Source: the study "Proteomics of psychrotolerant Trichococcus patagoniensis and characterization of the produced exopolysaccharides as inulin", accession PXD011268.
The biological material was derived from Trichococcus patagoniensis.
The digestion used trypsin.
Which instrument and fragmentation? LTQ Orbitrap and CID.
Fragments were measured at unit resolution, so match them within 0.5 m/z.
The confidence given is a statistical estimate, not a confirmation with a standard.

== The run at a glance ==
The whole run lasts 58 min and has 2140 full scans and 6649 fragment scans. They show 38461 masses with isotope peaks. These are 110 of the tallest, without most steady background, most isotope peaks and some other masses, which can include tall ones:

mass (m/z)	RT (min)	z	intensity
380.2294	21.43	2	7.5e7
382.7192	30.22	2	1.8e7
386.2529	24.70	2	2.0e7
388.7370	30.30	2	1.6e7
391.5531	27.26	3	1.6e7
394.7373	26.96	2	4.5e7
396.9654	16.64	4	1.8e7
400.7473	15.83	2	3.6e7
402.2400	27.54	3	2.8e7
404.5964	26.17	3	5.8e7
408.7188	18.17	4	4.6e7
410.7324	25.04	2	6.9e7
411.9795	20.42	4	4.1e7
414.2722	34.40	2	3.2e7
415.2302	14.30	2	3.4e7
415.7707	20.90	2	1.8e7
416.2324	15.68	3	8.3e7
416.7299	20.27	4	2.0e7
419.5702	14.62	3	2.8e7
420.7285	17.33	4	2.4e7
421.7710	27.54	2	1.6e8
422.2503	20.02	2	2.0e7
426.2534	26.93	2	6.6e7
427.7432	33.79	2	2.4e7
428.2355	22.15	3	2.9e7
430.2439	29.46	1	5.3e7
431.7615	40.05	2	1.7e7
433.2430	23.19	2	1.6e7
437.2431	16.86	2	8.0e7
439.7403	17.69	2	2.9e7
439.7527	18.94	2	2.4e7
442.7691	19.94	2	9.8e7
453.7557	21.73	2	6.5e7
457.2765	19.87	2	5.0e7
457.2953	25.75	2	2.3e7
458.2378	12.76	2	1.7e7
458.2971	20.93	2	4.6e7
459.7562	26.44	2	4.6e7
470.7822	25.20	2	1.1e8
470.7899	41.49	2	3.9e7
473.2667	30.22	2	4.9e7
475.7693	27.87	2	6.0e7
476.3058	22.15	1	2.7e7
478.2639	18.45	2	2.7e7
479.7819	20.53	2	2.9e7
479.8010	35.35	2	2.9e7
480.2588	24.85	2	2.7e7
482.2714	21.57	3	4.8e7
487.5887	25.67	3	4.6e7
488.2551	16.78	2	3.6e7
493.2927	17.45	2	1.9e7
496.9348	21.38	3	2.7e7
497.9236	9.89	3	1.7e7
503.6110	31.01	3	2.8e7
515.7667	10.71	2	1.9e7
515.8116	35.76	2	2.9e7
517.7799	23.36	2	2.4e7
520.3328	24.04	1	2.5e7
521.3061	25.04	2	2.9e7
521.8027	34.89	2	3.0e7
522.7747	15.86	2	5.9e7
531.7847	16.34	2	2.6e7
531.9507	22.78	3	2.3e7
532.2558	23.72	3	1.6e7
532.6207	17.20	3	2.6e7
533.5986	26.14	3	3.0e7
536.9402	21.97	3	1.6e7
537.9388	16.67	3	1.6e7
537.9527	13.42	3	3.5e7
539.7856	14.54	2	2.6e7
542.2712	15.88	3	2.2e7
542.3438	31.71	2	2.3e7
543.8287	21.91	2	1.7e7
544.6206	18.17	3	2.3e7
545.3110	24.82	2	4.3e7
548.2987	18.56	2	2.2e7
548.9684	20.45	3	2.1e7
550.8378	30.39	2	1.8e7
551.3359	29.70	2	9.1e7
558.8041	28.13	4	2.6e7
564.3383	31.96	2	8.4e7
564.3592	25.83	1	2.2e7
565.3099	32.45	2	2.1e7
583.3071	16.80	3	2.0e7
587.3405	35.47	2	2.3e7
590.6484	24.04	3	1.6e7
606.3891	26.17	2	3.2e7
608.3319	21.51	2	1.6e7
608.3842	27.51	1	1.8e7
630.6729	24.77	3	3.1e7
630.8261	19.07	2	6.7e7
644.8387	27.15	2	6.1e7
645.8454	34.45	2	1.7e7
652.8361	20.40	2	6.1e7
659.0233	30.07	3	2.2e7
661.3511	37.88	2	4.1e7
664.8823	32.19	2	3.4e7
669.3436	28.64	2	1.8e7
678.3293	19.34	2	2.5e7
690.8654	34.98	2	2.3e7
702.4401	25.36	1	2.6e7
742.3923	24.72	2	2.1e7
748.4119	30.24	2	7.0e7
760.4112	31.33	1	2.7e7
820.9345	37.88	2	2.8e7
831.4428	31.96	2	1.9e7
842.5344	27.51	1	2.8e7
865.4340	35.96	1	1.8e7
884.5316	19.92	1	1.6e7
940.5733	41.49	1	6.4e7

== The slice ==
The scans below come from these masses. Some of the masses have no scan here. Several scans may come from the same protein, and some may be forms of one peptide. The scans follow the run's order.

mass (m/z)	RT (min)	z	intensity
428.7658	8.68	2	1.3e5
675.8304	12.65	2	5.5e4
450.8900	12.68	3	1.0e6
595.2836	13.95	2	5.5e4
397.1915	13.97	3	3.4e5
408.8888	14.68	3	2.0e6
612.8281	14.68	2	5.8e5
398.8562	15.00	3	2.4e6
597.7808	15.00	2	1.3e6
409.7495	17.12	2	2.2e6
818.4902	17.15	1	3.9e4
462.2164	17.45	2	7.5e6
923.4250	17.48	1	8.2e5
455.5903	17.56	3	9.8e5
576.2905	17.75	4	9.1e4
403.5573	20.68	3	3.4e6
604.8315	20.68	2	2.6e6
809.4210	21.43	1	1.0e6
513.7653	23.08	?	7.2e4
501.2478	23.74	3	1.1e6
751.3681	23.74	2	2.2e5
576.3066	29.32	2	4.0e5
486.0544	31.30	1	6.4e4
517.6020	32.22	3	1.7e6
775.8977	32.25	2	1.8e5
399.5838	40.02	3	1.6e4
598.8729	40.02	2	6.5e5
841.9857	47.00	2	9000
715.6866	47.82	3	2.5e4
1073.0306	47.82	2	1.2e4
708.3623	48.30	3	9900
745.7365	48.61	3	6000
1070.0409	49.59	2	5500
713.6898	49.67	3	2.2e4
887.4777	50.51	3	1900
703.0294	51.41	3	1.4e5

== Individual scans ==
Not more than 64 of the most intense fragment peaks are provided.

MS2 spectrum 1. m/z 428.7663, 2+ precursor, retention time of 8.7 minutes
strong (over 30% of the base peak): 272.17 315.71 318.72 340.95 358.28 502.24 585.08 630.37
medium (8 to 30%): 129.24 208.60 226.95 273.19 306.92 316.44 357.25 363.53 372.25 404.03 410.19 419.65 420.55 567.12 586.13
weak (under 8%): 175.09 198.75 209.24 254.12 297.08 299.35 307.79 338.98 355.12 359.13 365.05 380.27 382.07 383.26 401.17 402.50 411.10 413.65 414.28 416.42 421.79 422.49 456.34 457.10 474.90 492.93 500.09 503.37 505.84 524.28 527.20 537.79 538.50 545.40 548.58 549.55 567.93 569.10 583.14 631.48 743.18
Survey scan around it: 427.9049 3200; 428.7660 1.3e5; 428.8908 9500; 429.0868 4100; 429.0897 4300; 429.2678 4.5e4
Interpretation: ILKTEPR (prob. 99%)
From: Large ribosomal subunit protein bL17 (rplQ, A0A2T5IP66)
Annotated peaks: 175.09 y1, 209.24 b2-18, 254.12 y2-18, 272.17 y2, 315.71 y5(2+), 372.25 y6(2+), 383.26 y3-18, 401.17 y3, 419.65 precursor-18(2+), 456.34 b4, 502.24 y4, 503.37 y4 isotope, 630.37 y5, 631.48 y5 isotope

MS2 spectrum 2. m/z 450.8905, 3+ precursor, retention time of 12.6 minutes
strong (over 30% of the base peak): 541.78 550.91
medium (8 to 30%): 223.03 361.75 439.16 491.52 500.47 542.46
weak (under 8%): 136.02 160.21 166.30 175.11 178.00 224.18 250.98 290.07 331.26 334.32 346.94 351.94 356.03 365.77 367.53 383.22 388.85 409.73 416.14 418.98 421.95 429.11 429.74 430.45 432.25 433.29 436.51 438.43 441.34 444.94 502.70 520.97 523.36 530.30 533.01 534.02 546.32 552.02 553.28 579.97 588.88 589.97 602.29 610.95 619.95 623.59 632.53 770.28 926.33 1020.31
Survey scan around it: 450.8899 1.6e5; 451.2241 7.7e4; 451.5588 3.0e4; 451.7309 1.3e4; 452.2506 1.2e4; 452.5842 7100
Interpretation: SYTYAYRDRR (prob. 99%)
From: Large ribosomal subunit protein bL20 (rplT, A0A2T5IQY7)
Annotated peaks: 136.02 Imm-Y, 166.30 y2(2+), 175.11 y1, 223.03 a2, 250.98 b2, 361.75 y8-18(3+), 383.22 y5(2+), 409.73 y6-18(2+), 418.98 y6(2+), 491.52 y7-18(2+), 500.47 y7(2+), 541.78 y8-18(2+), 550.91 y8(2+), 579.97 b9-18(2+), 632.53 y9(2+)

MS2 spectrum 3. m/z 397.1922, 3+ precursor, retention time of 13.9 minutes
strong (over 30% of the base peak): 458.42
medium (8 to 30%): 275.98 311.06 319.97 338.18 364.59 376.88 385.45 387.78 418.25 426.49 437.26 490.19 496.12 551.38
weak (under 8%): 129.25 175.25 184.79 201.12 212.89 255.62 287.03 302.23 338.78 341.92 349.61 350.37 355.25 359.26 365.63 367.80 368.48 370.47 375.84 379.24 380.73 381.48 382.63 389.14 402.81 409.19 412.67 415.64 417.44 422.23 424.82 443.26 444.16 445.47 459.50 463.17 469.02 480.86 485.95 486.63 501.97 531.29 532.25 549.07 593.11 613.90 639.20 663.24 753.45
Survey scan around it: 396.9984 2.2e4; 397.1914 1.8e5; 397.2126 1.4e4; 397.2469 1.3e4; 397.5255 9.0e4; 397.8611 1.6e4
Interpretation: GHDVTENVYR (prob. 99%)
From: acetyl-CoA carboxytransferase (C8U37_10969, A0A2T5IKF8)
Annotated peaks: 175.25 y1, 311.06 b6-18(2+), 338.18 y2, 409.19 b4, 426.49 b8(2+), 437.26 y3, 551.38 y4, 639.20 b6, 753.45 b7

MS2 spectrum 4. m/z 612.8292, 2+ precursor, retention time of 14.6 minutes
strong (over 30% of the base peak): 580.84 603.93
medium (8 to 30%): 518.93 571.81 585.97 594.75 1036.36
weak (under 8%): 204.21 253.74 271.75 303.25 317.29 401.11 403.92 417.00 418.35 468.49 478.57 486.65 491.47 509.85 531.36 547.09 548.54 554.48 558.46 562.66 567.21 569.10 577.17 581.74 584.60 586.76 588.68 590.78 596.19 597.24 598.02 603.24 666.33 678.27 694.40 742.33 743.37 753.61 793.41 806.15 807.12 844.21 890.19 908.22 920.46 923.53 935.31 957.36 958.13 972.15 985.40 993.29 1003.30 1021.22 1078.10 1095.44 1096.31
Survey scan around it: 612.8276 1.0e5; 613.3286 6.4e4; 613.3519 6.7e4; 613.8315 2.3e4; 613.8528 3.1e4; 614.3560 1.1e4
Interpretation: STTEKM[Oxidation]ITLGK (prob. 99%)
From: Large ribosomal subunit protein bL17 (rplQ, A0A2T5IP66)
Annotated peaks: 518.93 y9(2+), 547.09 b5, 569.10 y10(2+), 603.93 precursor-18(2+), 678.27 y6, 806.15 y7, 890.19 b8-18, 908.22 b8, 935.31 y8, 1003.30 b9-18, 1021.22 b9, 1036.36 y9

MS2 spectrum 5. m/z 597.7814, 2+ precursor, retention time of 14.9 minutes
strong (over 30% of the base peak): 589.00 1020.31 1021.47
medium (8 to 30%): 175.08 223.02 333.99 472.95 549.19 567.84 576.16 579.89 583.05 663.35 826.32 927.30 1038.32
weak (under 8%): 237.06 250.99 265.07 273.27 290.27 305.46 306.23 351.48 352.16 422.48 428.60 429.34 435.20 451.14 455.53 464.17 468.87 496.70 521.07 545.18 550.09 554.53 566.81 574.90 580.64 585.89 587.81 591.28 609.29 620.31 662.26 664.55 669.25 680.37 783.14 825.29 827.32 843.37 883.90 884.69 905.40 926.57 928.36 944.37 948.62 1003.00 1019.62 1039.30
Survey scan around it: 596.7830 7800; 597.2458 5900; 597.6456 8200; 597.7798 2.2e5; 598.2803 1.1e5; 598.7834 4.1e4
Relative to scan 2, the neutral mass is about 156.10 Da lighter. Shared peaks include scan 2's b2 and y1. Shifted by that mass, divided by the ion's charge: scan 2's y8(2+) to 472.95 (y7(2+) here).
Interpretation: SYTYAYRDR (prob. 99%)
From: Large ribosomal subunit protein bL20 (rplT, A0A2T5IQY7)
Annotated peaks: 175.08 y1, 223.02 a2, 250.99 b2, 333.99 b3-18, 352.16 b3, 472.95 y7(2+), 589.00 precursor-18(2+), 591.28 y4-18, 609.29 y4, 662.26 y5-18, 663.35 y5-17, 680.37 y5, 825.29 y6-18, 826.32 y6-17, 827.32 y6-17 isotope, 843.37 y6, 905.40 b7, 927.30 y7-17, 928.36 y7-17 isotope, 944.37 y7, 1020.31 b8, 1021.47 b8 isotope

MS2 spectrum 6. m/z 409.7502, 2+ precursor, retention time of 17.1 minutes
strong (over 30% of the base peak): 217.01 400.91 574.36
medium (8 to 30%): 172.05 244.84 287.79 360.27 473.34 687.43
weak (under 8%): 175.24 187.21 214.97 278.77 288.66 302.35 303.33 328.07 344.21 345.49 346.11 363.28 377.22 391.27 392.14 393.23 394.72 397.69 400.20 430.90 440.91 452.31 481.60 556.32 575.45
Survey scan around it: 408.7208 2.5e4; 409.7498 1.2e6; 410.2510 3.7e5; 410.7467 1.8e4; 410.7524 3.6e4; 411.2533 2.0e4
Interpretation: MITLGKR (prob. 99%)
From: Large ribosomal subunit protein bL17 (rplQ, A0A2T5IP66)
Annotated peaks: 175.24 y1, 217.01 a2, 244.84 b2, 287.79 y5(2+), 328.07 b3-18, 344.21 y6(2+), 346.11 b3, 360.27 y3, 400.91 precursor-18(2+), 473.34 y4, 574.36 y5, 575.45 y5 isotope, 687.43 y6

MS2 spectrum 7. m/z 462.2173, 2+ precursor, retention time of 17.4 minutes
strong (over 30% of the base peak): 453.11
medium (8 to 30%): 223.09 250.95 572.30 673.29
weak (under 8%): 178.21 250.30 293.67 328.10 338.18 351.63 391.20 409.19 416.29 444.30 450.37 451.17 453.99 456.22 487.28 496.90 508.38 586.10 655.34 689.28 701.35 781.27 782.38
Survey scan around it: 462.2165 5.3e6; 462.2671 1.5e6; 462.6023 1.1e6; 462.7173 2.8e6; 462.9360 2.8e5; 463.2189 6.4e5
Relative to scan 5, the neutral mass is about 271.13 Da lighter. Shared peaks include scan 5's b2. Shifted by that mass: that scan's y4 to 338.18 (y2 here), y5 to 409.19 (y3 here), y6 to 572.30 (y4 here), y7 to 673.29 (y5 here).
Interpretation: SYTYAYR (prob. 99%)
From: Large ribosomal subunit protein bL20 (rplT, A0A2T5IQY7)
Annotated peaks: 223.09 a2, 250.95 b2, 328.10 y5-18(2+), 338.18 y2, 409.19 y3, 453.11 precursor-18(2+), 487.28 a4, 572.30 y4, 655.34 y5-18, 673.29 y5

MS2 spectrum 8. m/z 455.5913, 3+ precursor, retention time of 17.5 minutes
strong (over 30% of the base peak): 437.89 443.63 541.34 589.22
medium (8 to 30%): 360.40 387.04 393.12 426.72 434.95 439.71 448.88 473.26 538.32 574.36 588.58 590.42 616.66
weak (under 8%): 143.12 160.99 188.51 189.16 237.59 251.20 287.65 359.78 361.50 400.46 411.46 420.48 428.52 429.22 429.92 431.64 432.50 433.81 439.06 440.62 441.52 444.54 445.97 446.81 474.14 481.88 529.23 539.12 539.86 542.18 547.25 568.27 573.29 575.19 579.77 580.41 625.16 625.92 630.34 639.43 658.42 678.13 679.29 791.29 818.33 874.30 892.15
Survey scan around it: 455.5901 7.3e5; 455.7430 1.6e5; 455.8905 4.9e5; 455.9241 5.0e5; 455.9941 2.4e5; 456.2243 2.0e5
Compared with scan 6, the neutral mass is about 546.27 Da heavier. Recurring here: that scan's y3, y4 and y5. Moved by the same mass: scan 6's b2 to 791.29 (b7 here).
Interpretation: STTEKMITLGKR (prob. 99%)
From: Large ribosomal subunit protein bL17 (rplQ, A0A2T5IP66)
Annotated peaks: 189.16 b2, 360.40 y3, 361.50 y3 isotope, 387.04 y10-18(3+) or b7-18(2+), 393.12 y10(3+), 426.72 y11(3+), 437.89 b8-18(2+), 446.81 b8(2+), 473.26 y4, 538.32 y9(2+), 547.25 b5, 574.36 y5, 575.19 y5 isotope, 589.22 y10(2+), 639.43 y11(2+), 678.13 b6, 679.29 b6 isotope, 791.29 b7, 818.33 y7

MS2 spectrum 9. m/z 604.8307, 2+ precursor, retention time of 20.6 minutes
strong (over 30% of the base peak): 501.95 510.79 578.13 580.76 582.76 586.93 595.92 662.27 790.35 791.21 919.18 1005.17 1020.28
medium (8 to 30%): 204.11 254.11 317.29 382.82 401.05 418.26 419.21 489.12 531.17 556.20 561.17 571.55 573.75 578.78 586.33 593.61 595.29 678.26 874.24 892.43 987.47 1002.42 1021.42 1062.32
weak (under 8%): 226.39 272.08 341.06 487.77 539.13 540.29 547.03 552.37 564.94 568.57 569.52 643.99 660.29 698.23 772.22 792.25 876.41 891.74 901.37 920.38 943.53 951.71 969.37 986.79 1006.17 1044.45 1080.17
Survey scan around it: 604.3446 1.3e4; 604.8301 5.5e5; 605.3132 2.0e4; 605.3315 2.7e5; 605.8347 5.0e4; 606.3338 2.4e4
Relative to scan 4, the neutral mass is about 16.00 Da lighter. Shared peaks include that scan's b5. Moved by the same mass: that scan's b8 to 892.43, b9 to 1005.17, y6 to 662.27, y7 to 790.35, y8 to 919.18.
Interpretation: STTEKMITLGK (prob. 99%)
From: Large ribosomal subunit protein bL17 (rplQ, A0A2T5IP66)
Annotated peaks: 204.11 y2, 272.08 b3-18, 317.29 y3, 401.05 b4-18 or y4-17, 418.26 y4, 510.79 y9(2+), 531.17 y5, 547.03 b5, 561.17 y10(2+), 595.92 precursor-18(2+), 660.29 b6-18, 662.27 y6, 678.26 b6, 772.22 y7-18, 790.35 y7, 874.24 b8-18, 892.43 b8, 901.37 y8-18, 919.18 y8, 987.47 b9-18, 1002.42 y9-18, 1005.17 b9, 1006.17 b9 isotope, 1020.28 y9, 1021.42 y9 isotope, 1044.45 b10-18, 1062.32 b10

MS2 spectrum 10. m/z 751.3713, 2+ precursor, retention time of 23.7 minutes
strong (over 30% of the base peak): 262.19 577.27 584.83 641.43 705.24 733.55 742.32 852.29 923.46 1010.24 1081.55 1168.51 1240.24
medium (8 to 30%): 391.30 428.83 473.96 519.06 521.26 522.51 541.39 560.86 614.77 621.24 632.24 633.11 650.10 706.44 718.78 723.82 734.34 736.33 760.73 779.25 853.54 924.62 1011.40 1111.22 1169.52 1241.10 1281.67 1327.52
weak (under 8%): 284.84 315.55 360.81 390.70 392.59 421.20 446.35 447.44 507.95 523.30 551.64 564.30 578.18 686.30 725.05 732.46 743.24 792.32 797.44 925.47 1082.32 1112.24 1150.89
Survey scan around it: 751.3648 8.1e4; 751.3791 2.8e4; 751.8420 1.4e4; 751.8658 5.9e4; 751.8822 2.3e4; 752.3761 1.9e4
Interpretation: GYLSASAFKGEESR (prob. 99%)
From: Transcriptional regulator (C8U37_105101, A0A2T5IN35)
Annotated peaks: 262.19 y2, 391.30 y3, 421.20 b4, 541.39 y10(2+), 577.27 y5, 578.18 y5 isotope, 584.83 y11(2+), 632.24 b7-18, 633.11 b7-18 isotope, 641.43 y12(2+), 650.10 b7, 705.24 y6, 706.44 y6 isotope, 742.32 precursor-18(2+), 779.25 b8-18, 797.44 b8, 852.29 y7, 923.46 y8, 924.62 y8 isotope, 1010.24 y9, 1011.40 y9 isotope, 1081.55 y10, 1168.51 y11, 1169.52 y11 isotope, 1281.67 y12, 1327.52 b13

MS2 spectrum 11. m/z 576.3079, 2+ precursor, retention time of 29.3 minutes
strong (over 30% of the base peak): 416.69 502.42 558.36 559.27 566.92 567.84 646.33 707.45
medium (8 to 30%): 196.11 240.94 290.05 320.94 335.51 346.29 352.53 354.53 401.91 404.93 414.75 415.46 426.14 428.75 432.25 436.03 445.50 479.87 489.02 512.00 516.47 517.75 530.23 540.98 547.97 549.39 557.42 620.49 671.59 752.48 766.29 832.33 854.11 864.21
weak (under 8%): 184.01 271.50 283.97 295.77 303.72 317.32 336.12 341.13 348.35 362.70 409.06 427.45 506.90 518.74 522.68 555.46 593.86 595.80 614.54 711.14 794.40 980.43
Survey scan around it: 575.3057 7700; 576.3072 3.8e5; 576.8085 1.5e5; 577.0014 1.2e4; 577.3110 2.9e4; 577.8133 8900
Interpretation: unknown

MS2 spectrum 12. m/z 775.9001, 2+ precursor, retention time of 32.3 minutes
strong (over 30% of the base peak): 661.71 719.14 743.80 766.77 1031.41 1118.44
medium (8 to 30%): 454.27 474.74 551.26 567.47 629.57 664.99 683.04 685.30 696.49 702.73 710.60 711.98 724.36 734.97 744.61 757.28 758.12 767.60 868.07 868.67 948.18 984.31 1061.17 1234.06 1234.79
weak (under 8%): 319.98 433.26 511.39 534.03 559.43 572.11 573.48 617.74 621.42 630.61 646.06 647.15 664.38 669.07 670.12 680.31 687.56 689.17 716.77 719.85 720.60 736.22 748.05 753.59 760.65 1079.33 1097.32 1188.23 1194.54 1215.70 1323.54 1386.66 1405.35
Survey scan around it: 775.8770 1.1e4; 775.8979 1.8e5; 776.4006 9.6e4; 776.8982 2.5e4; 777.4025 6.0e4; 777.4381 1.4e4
Interpretation: IN[Deamidated]GM[Oxidation]SYSTLIHGLK (prob. 98%)
From: Large ribosomal subunit protein bL20 (rplT, A0A2T5IQY7)
Annotated peaks: 454.27 y4, 567.47 y5, 661.71 y12(2+), 664.99 b6-18, 680.31 y6, 683.04 b6, 702.73 b13(2+), 719.14 y13(2+), 766.77 precursor-18(2+), 984.31 b9, 1031.41 y9, 1079.33 b10-18, 1097.32 b10, 1118.44 y10, 1386.66 b13-18

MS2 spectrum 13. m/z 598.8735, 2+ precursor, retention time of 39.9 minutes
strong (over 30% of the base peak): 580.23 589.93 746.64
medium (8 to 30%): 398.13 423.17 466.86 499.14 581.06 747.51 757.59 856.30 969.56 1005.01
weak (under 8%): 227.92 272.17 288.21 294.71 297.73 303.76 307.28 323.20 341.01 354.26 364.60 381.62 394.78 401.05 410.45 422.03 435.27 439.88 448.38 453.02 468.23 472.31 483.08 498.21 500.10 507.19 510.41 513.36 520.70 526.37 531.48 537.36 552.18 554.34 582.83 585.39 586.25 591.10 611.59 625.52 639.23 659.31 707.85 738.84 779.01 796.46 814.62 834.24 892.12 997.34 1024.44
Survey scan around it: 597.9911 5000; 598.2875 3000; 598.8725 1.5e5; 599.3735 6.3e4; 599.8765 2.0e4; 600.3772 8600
Interpretation: QVIVGDIALIR (prob. 99%)
From: Transcriptional regulator (C8U37_105101, A0A2T5IN35)
Annotated peaks: 288.21 y2, 323.20 b3-18, 423.17 b4-17, 472.31 y4, 585.39 y5, 589.93 precursor-18(2+), 757.59 y7, 796.46 b8, 856.30 y8, 969.56 y9

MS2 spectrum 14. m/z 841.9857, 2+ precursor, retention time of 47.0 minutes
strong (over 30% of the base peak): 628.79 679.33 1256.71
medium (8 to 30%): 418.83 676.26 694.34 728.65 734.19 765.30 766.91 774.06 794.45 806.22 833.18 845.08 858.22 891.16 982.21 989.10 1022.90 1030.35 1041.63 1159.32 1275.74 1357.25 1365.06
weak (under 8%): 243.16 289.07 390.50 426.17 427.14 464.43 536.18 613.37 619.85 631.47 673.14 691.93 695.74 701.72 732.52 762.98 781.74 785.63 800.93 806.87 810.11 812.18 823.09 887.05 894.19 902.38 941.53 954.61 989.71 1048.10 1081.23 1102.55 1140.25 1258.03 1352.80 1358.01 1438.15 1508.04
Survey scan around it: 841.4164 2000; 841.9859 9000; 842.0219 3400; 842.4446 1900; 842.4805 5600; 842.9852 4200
Interpretation: LLVTPGISGLWQVSGR (prob. 99%)
From: Lipopolysaccharide/colanic/teichoic acid biosynthesis glycosyltransferase (C8U37_10233, A0A2T5IQ67)
Annotated peaks: 427.14 b4, 628.79 y12(2+), 676.26 b7-18, 679.33 y13(2+), 694.34 b7, 728.65 y14(2+), 845.08 y7, 902.38 y8, 989.10 y9, 1159.32 y11, 1256.71 y12, 1357.25 y13

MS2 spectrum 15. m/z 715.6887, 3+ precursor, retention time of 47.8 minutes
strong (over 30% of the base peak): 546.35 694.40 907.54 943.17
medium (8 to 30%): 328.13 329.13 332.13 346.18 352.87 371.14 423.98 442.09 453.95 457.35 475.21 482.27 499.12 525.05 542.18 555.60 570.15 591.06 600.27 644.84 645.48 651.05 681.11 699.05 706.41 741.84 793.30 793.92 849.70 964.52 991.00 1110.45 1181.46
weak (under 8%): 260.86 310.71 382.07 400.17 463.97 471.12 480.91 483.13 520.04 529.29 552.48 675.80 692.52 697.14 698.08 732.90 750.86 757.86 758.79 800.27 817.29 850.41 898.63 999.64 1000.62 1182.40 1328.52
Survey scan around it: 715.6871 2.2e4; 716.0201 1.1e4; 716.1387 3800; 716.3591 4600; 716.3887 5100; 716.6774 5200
Interpretation: M[Oxidation]LADLAVTDAAAFTAVAEQAK and a sodium ion in place of a proton (+21.982 Da), position not fixed by the fragments (prob. 90%)
From: Large ribosomal subunit protein bL20 (rplT, A0A2T5IQY7)
Annotated peaks: 328.13 y3-18, 329.13 y3-17, 332.13 b3, 346.18 y3, 475.21 y4, 529.29 y5-17, 542.18 b5-18, 546.35 y5, 555.60 b11(2+), 645.48 y6, 706.41 b14-18(2+), 741.84 b15-18(2+), 750.86 b15(2+), 757.86 y15(2+), 793.30 y16(2+), 817.29 y8, 850.41 y17(2+), 907.54 y18(2+), 943.17 y19(2+), 964.52 y9, 999.64 y20(2+), 1110.45 b11, 1181.46 b12, 1182.40 b12 isotope, 1328.52 b13

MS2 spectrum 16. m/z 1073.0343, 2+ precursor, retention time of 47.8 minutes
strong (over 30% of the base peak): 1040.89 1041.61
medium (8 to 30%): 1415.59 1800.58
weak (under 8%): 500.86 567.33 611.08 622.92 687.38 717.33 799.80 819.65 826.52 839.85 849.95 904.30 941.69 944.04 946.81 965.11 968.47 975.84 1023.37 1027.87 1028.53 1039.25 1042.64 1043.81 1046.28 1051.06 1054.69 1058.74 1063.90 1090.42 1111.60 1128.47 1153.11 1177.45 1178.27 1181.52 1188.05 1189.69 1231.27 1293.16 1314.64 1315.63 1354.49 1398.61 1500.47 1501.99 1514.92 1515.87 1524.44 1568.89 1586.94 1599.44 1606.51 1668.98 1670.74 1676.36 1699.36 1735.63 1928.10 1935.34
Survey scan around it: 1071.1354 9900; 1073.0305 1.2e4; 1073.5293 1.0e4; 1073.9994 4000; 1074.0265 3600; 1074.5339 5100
Interpretation: M[Oxidation]LADLAVTDAAAFTAVAEQAK plus a sodium ion in place of a proton (+21.982 Da), site not determined (prob. 90%)
From: Large ribosomal subunit protein bL20 (rplT, A0A2T5IQY7)
Annotated peaks: 849.95 y17(2+), 968.47 b9, 1039.25 b10, 1177.45 y12, 1178.27 y12 isotope, 1181.52 b12, 1314.64 y13, 1315.63 y13 isotope, 1398.61 y14-17, 1415.59 y14, 1514.92 y15, 1515.87 y15 isotope, 1670.74 b17

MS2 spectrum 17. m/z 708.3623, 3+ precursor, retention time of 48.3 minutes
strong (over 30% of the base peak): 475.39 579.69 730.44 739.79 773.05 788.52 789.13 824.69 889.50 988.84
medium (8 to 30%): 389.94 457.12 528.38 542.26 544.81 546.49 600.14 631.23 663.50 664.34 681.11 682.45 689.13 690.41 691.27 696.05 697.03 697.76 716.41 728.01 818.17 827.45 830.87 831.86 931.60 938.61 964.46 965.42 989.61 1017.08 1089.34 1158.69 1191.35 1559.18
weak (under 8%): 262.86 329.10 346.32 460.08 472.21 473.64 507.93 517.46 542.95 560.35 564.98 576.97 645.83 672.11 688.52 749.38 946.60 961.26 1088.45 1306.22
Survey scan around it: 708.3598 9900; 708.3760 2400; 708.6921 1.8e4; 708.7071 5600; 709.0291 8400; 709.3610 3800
Against scan 15, the neutral mass is about 21.98 Da lighter. Shared peaks include that scan's y3, y4, y5 and y9. Moved by the same mass, divided by the ion's charge: that scan's b11 to 1088.45, b15(2+) to 739.79, y20(2+) to 988.84.
Interpretation: M[Oxidation]LADLAVTDAAAFTAVAEQAK (prob. 99%)
From: Large ribosomal subunit protein bL20 (rplT, A0A2T5IQY7)
Annotated peaks: 346.32 y3, 475.39 y4, 528.38 y5-18, 542.26 b5-18, 544.81 b11(2+) or y11-18(2+), 546.49 y5, 560.35 b5, 631.23 b6, 688.52 y14-18(2+), 697.76 y14(2+), 716.41 y7, 730.44 b7, 739.79 b15(2+), 789.13 b16(2+), 824.69 b17(2+), 889.50 b18(2+), 964.46 y9, 988.84 y20(2+), 1088.45 b11

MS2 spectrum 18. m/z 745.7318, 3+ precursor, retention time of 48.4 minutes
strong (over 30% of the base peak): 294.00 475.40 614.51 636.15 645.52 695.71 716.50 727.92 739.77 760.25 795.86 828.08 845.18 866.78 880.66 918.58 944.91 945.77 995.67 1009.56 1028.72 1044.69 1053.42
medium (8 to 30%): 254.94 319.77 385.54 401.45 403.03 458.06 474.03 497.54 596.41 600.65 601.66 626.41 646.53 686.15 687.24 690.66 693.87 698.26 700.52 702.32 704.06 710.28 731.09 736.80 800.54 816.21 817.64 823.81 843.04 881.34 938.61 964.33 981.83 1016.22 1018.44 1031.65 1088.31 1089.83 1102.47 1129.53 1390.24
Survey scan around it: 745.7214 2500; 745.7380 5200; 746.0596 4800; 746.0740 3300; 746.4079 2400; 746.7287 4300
Against scan 17, this peptide measures about 112.11 Da heavier. Recurring here: scan 17's y4 and y7. Shifted by that mass, divided by the ion's charge: scan 17's b15(2+) to 795.86 (b16(2+) here), b18(2+) to 945.77 (b19(2+) here).
Interpretation: KMLADLAVTDAAAFTAVAEQAK (prob. 99%)
From: Large ribosomal subunit protein bL20 (rplT, A0A2T5IQY7)
Annotated peaks: 475.40 y4, 645.52 y6, 646.53 y6 isotope, 710.28 b14(2+), 716.50 y7, 739.77 precursor-18(3+), 795.86 b16(2+), 800.54 y8-17, 817.64 y8, 881.34 b18(2+), 945.77 b19(2+), 1009.56 b20(2+), 1129.53 b11

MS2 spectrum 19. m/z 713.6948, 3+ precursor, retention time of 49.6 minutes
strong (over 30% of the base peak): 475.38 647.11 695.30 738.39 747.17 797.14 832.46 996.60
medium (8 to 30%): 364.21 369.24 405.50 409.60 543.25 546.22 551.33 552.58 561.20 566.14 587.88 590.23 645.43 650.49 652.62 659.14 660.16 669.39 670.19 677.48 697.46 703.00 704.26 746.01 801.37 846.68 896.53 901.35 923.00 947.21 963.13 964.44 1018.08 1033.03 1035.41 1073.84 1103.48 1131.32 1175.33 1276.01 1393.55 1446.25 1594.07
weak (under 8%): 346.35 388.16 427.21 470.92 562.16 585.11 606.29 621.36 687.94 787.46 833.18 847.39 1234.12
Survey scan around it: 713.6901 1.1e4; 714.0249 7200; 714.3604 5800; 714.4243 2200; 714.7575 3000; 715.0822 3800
Against scan 17, this peptide measures about 16.00 Da heavier. Shared peaks include that scan's y4, y5, y9 and y14(2+). Moved by the same mass, divided by the ion's charge: that scan's b16(2+) to 797.14, b17(2+) to 832.46.
Interpretation: M[Dioxidation]LADLAVTDAAAFTAVAEQAK (prob. 80%) / something else (prob. 20%)
From: Large ribosomal subunit protein bL20 (rplT, A0A2T5IQY7), if the peptide is right
Annotated peaks: 475.38 y4, 546.22 y5, 645.43 y6, 647.11 b6 or y13(2+), 697.46 y14(2+), 747.17 y15(2+), 797.14 b16(2+), 832.46 b17(2+), 847.39 b8, 896.53 y18(2+), 923.00 y19-18(2+), 964.44 y9, 996.60 b20(2+), 1035.41 y10, 1175.33 b12, 1393.55 y14

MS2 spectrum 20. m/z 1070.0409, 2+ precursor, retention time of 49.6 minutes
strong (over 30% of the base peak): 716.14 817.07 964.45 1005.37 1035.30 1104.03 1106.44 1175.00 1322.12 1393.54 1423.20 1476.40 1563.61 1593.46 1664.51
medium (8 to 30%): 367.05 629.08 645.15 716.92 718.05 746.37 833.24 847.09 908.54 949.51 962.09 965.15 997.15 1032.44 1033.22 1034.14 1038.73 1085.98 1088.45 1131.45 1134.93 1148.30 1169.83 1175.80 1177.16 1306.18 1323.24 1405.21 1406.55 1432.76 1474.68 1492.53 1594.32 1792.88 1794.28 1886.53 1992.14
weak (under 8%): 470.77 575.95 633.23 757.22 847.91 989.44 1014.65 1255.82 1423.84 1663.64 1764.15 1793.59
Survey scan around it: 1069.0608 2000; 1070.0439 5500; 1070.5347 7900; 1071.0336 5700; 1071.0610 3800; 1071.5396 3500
Relative to scan 17, the neutral mass is about 16.00 Da heavier. Recurring here: that scan's y7 and y9. Shifted by that mass: that scan's b5 to 575.95, b11 to 1104.03.
Interpretation: M[Dioxidation]LADLAVTDAAAFTAVAEQAK (prob. 85%) / something else (prob. 15%)
From: Large ribosomal subunit protein bL20 (rplT, A0A2T5IQY7)
Annotated peaks: 575.95 b5, 629.08 b6-18, 645.15 y6, 716.14 y7, 718.05 a7, 817.07 y8, 847.09 b8, 847.91 b8 isotope, 962.09 b9, 964.45 y9, 1035.30 y10, 1088.45 y11-18, 1104.03 b11, 1106.44 y11, 1177.16 y12, 1393.54 y14, 1405.21 b14-18, 1423.20 b14, 1476.40 b15-18, 1492.53 y15, 1563.61 y16, 1593.46 b16, 1594.32 b16 isotope, 1664.51 b17, 1793.59 b18

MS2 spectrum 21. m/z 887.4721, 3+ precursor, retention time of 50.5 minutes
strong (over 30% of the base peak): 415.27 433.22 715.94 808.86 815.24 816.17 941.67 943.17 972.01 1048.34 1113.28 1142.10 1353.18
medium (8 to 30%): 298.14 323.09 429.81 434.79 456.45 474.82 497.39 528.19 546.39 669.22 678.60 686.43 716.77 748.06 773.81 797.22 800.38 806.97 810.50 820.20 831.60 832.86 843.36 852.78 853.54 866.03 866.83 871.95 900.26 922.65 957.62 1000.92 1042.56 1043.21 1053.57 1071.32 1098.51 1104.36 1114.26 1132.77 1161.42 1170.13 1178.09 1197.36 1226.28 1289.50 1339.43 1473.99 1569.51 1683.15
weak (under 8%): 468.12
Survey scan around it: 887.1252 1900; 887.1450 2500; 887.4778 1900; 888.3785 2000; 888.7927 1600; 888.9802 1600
Interpretation: FGDDPAIVGGIALLDDM[Oxidation]PVTVIGTQK via the M+2 peak (prob. 98%)
From: acetyl-CoA carboxytransferase (C8U37_10969, A0A2T5IKF8)
Annotated peaks: 323.09 y6(2+), 433.22 y4, 434.79 b4, 715.94 b7, 797.22 b8-18, 808.86 y15(2+), 815.24 b8, 816.17 b8 isotope, 871.95 b9, 922.65 y18(2+), 972.01 y19(2+), 1071.32 y10-18, 1113.28 b12 or b22(2+), 1132.77 b23-18(2+), 1142.10 b23(2+), 1170.13 y23(2+), 1226.28 b13, 1339.43 b14, 1569.51 b16

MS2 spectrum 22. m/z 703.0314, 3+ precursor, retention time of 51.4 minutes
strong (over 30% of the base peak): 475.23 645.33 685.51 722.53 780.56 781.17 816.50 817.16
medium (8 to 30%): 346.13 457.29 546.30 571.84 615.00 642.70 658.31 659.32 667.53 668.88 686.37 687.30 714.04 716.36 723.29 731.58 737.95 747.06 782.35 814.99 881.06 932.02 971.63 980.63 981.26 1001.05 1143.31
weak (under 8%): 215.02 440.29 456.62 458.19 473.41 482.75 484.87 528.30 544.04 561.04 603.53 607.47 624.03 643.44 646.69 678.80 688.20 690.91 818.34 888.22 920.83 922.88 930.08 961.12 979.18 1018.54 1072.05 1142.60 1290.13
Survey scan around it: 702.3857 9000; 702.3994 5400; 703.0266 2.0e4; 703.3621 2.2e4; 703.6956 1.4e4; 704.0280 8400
Relative to scan 17, the neutral mass is about 15.99 Da lighter. Recurring here: that scan's y3, y4, y5 and y7. Shifted by that mass, divided by the ion's charge: scan 17's b5 to 544.04, b6 to 615.00, b16(2+) to 781.17, b17(2+) to 816.50.
Interpretation: MLADLAVTDAAAFTAVAEQAK (prob. 99%)
From: Large ribosomal subunit protein bL20 (rplT, A0A2T5IQY7)
Annotated peaks: 346.13 y3, 475.23 y4, 482.75 y9(2+), 544.04 b5, 546.30 y5, 615.00 b6, 645.33 y6, 646.69 y13(2+), 687.30 b14-18(2+), 716.36 y7, 737.95 y15-18(2+), 747.06 y15(2+), 781.17 b16(2+), 816.50 b17(2+), 922.88 y19-18(2+), 932.02 y19(2+), 981.26 b20(2+), 1018.54 y10-17, 1143.31 b12

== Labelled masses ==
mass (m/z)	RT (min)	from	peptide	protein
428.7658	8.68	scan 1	ILKTEPR	rplQ
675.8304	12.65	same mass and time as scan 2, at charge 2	SYTYAYRDRR	rplT
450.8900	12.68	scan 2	SYTYAYRDRR	rplT
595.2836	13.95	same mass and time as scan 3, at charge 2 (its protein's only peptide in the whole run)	GHDVTENVYR	acetyl-CoA carboxytransferase (A0A2T5IKF8) (rests on one peptide)
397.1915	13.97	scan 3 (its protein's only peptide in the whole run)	GHDVTENVYR	acetyl-CoA carboxytransferase (A0A2T5IKF8) (rests on one peptide)
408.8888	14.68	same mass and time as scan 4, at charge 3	STTEKM[Oxidation]ITLGK	rplQ
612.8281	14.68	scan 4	STTEKM[Oxidation]ITLGK	rplQ
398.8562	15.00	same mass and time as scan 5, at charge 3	SYTYAYRDR	rplT
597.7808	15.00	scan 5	SYTYAYRDR	rplT
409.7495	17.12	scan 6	MITLGKR	rplQ
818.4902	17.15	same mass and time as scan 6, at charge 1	MITLGKR	rplQ
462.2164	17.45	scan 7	SYTYAYR	rplT
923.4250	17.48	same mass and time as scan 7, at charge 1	SYTYAYR	rplT
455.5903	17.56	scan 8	STTEKMITLGKR	rplQ
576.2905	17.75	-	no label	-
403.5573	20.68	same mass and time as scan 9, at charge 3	STTEKMITLGK	rplQ
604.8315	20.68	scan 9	STTEKMITLGK	rplQ
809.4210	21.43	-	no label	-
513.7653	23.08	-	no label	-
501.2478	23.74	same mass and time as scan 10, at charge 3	GYLSASAFKGEESR	Transcriptional regulator (A0A2T5IN35)
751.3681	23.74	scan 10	GYLSASAFKGEESR	Transcriptional regulator (A0A2T5IN35)
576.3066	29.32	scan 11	no label	-
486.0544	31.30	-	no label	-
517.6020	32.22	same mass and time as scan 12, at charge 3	IN[Deamidated]GM[Oxidation]SYSTLIHGLK	rplT
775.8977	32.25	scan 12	IN[Deamidated]GM[Oxidation]SYSTLIHGLK	rplT
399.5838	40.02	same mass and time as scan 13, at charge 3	QVIVGDIALIR	Transcriptional regulator (A0A2T5IN35)
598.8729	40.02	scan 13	QVIVGDIALIR	Transcriptional regulator (A0A2T5IN35)
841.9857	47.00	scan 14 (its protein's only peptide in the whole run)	LLVTPGISGLWQVSGR	Lipopolysaccharide/colanic/teichoic acid biosynthesis glycosyltransferase (A0A2T5IQ67) (rests on one peptide)
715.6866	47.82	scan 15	M[Oxidation]LADLAVTDAAAFTAVAEQAK with a sodium ion in place of a proton (+21.982 Da); the site is not settled	rplT
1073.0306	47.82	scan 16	M[Oxidation]LADLAVTDAAAFTAVAEQAK with a sodium ion in place of a proton (+21.982 Da); the site is not settled	rplT
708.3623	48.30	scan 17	M[Oxidation]LADLAVTDAAAFTAVAEQAK	rplT
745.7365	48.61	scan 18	KMLADLAVTDAAAFTAVAEQAK	rplT
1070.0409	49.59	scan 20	M[Dioxidation]LADLAVTDAAAFTAVAEQAK	rplT
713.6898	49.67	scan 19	M[Dioxidation]LADLAVTDAAAFTAVAEQAK (uncertain)	rplT, if the peptide is right
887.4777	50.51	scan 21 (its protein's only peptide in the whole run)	FGDDPAIVGGIALLDDM[Oxidation]PVTVIGTQK via the M+2 peak	acetyl-CoA carboxytransferase (A0A2T5IKF8) (rests on one peptide)
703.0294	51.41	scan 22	MLADLAVTDAAAFTAVAEQAK	rplT

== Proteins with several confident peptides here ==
- Scans 1, 4, 6, 8 and 9: 4 peptides of Large ribosomal subunit protein bL17 (rplQ, A0A2T5IP66). These scans cover residues 42-53 and 107-113 of its 126 residues.
- Scans 2, 5, 7, 12, 15, 16, 17, 18, 20 and 22: 6 peptides of Large ribosomal subunit protein bL20 (rplT, A0A2T5IQY7). These scans cover residues 42-51, 71-84 and 93-114 of its 119 residues. Scan 19 may belong here too.
- Scans 3 and 21: 2 peptides of acetyl-CoA carboxytransferase (C8U37_10969, A0A2T5IKF8). These scans cover residues 39-74 of its 260 residues.
- Scans 10 and 13: 2 peptides of Transcriptional regulator (C8U37_105101, A0A2T5IN35). These scans cover residues 35-45 and 57-70 of its 174 residues.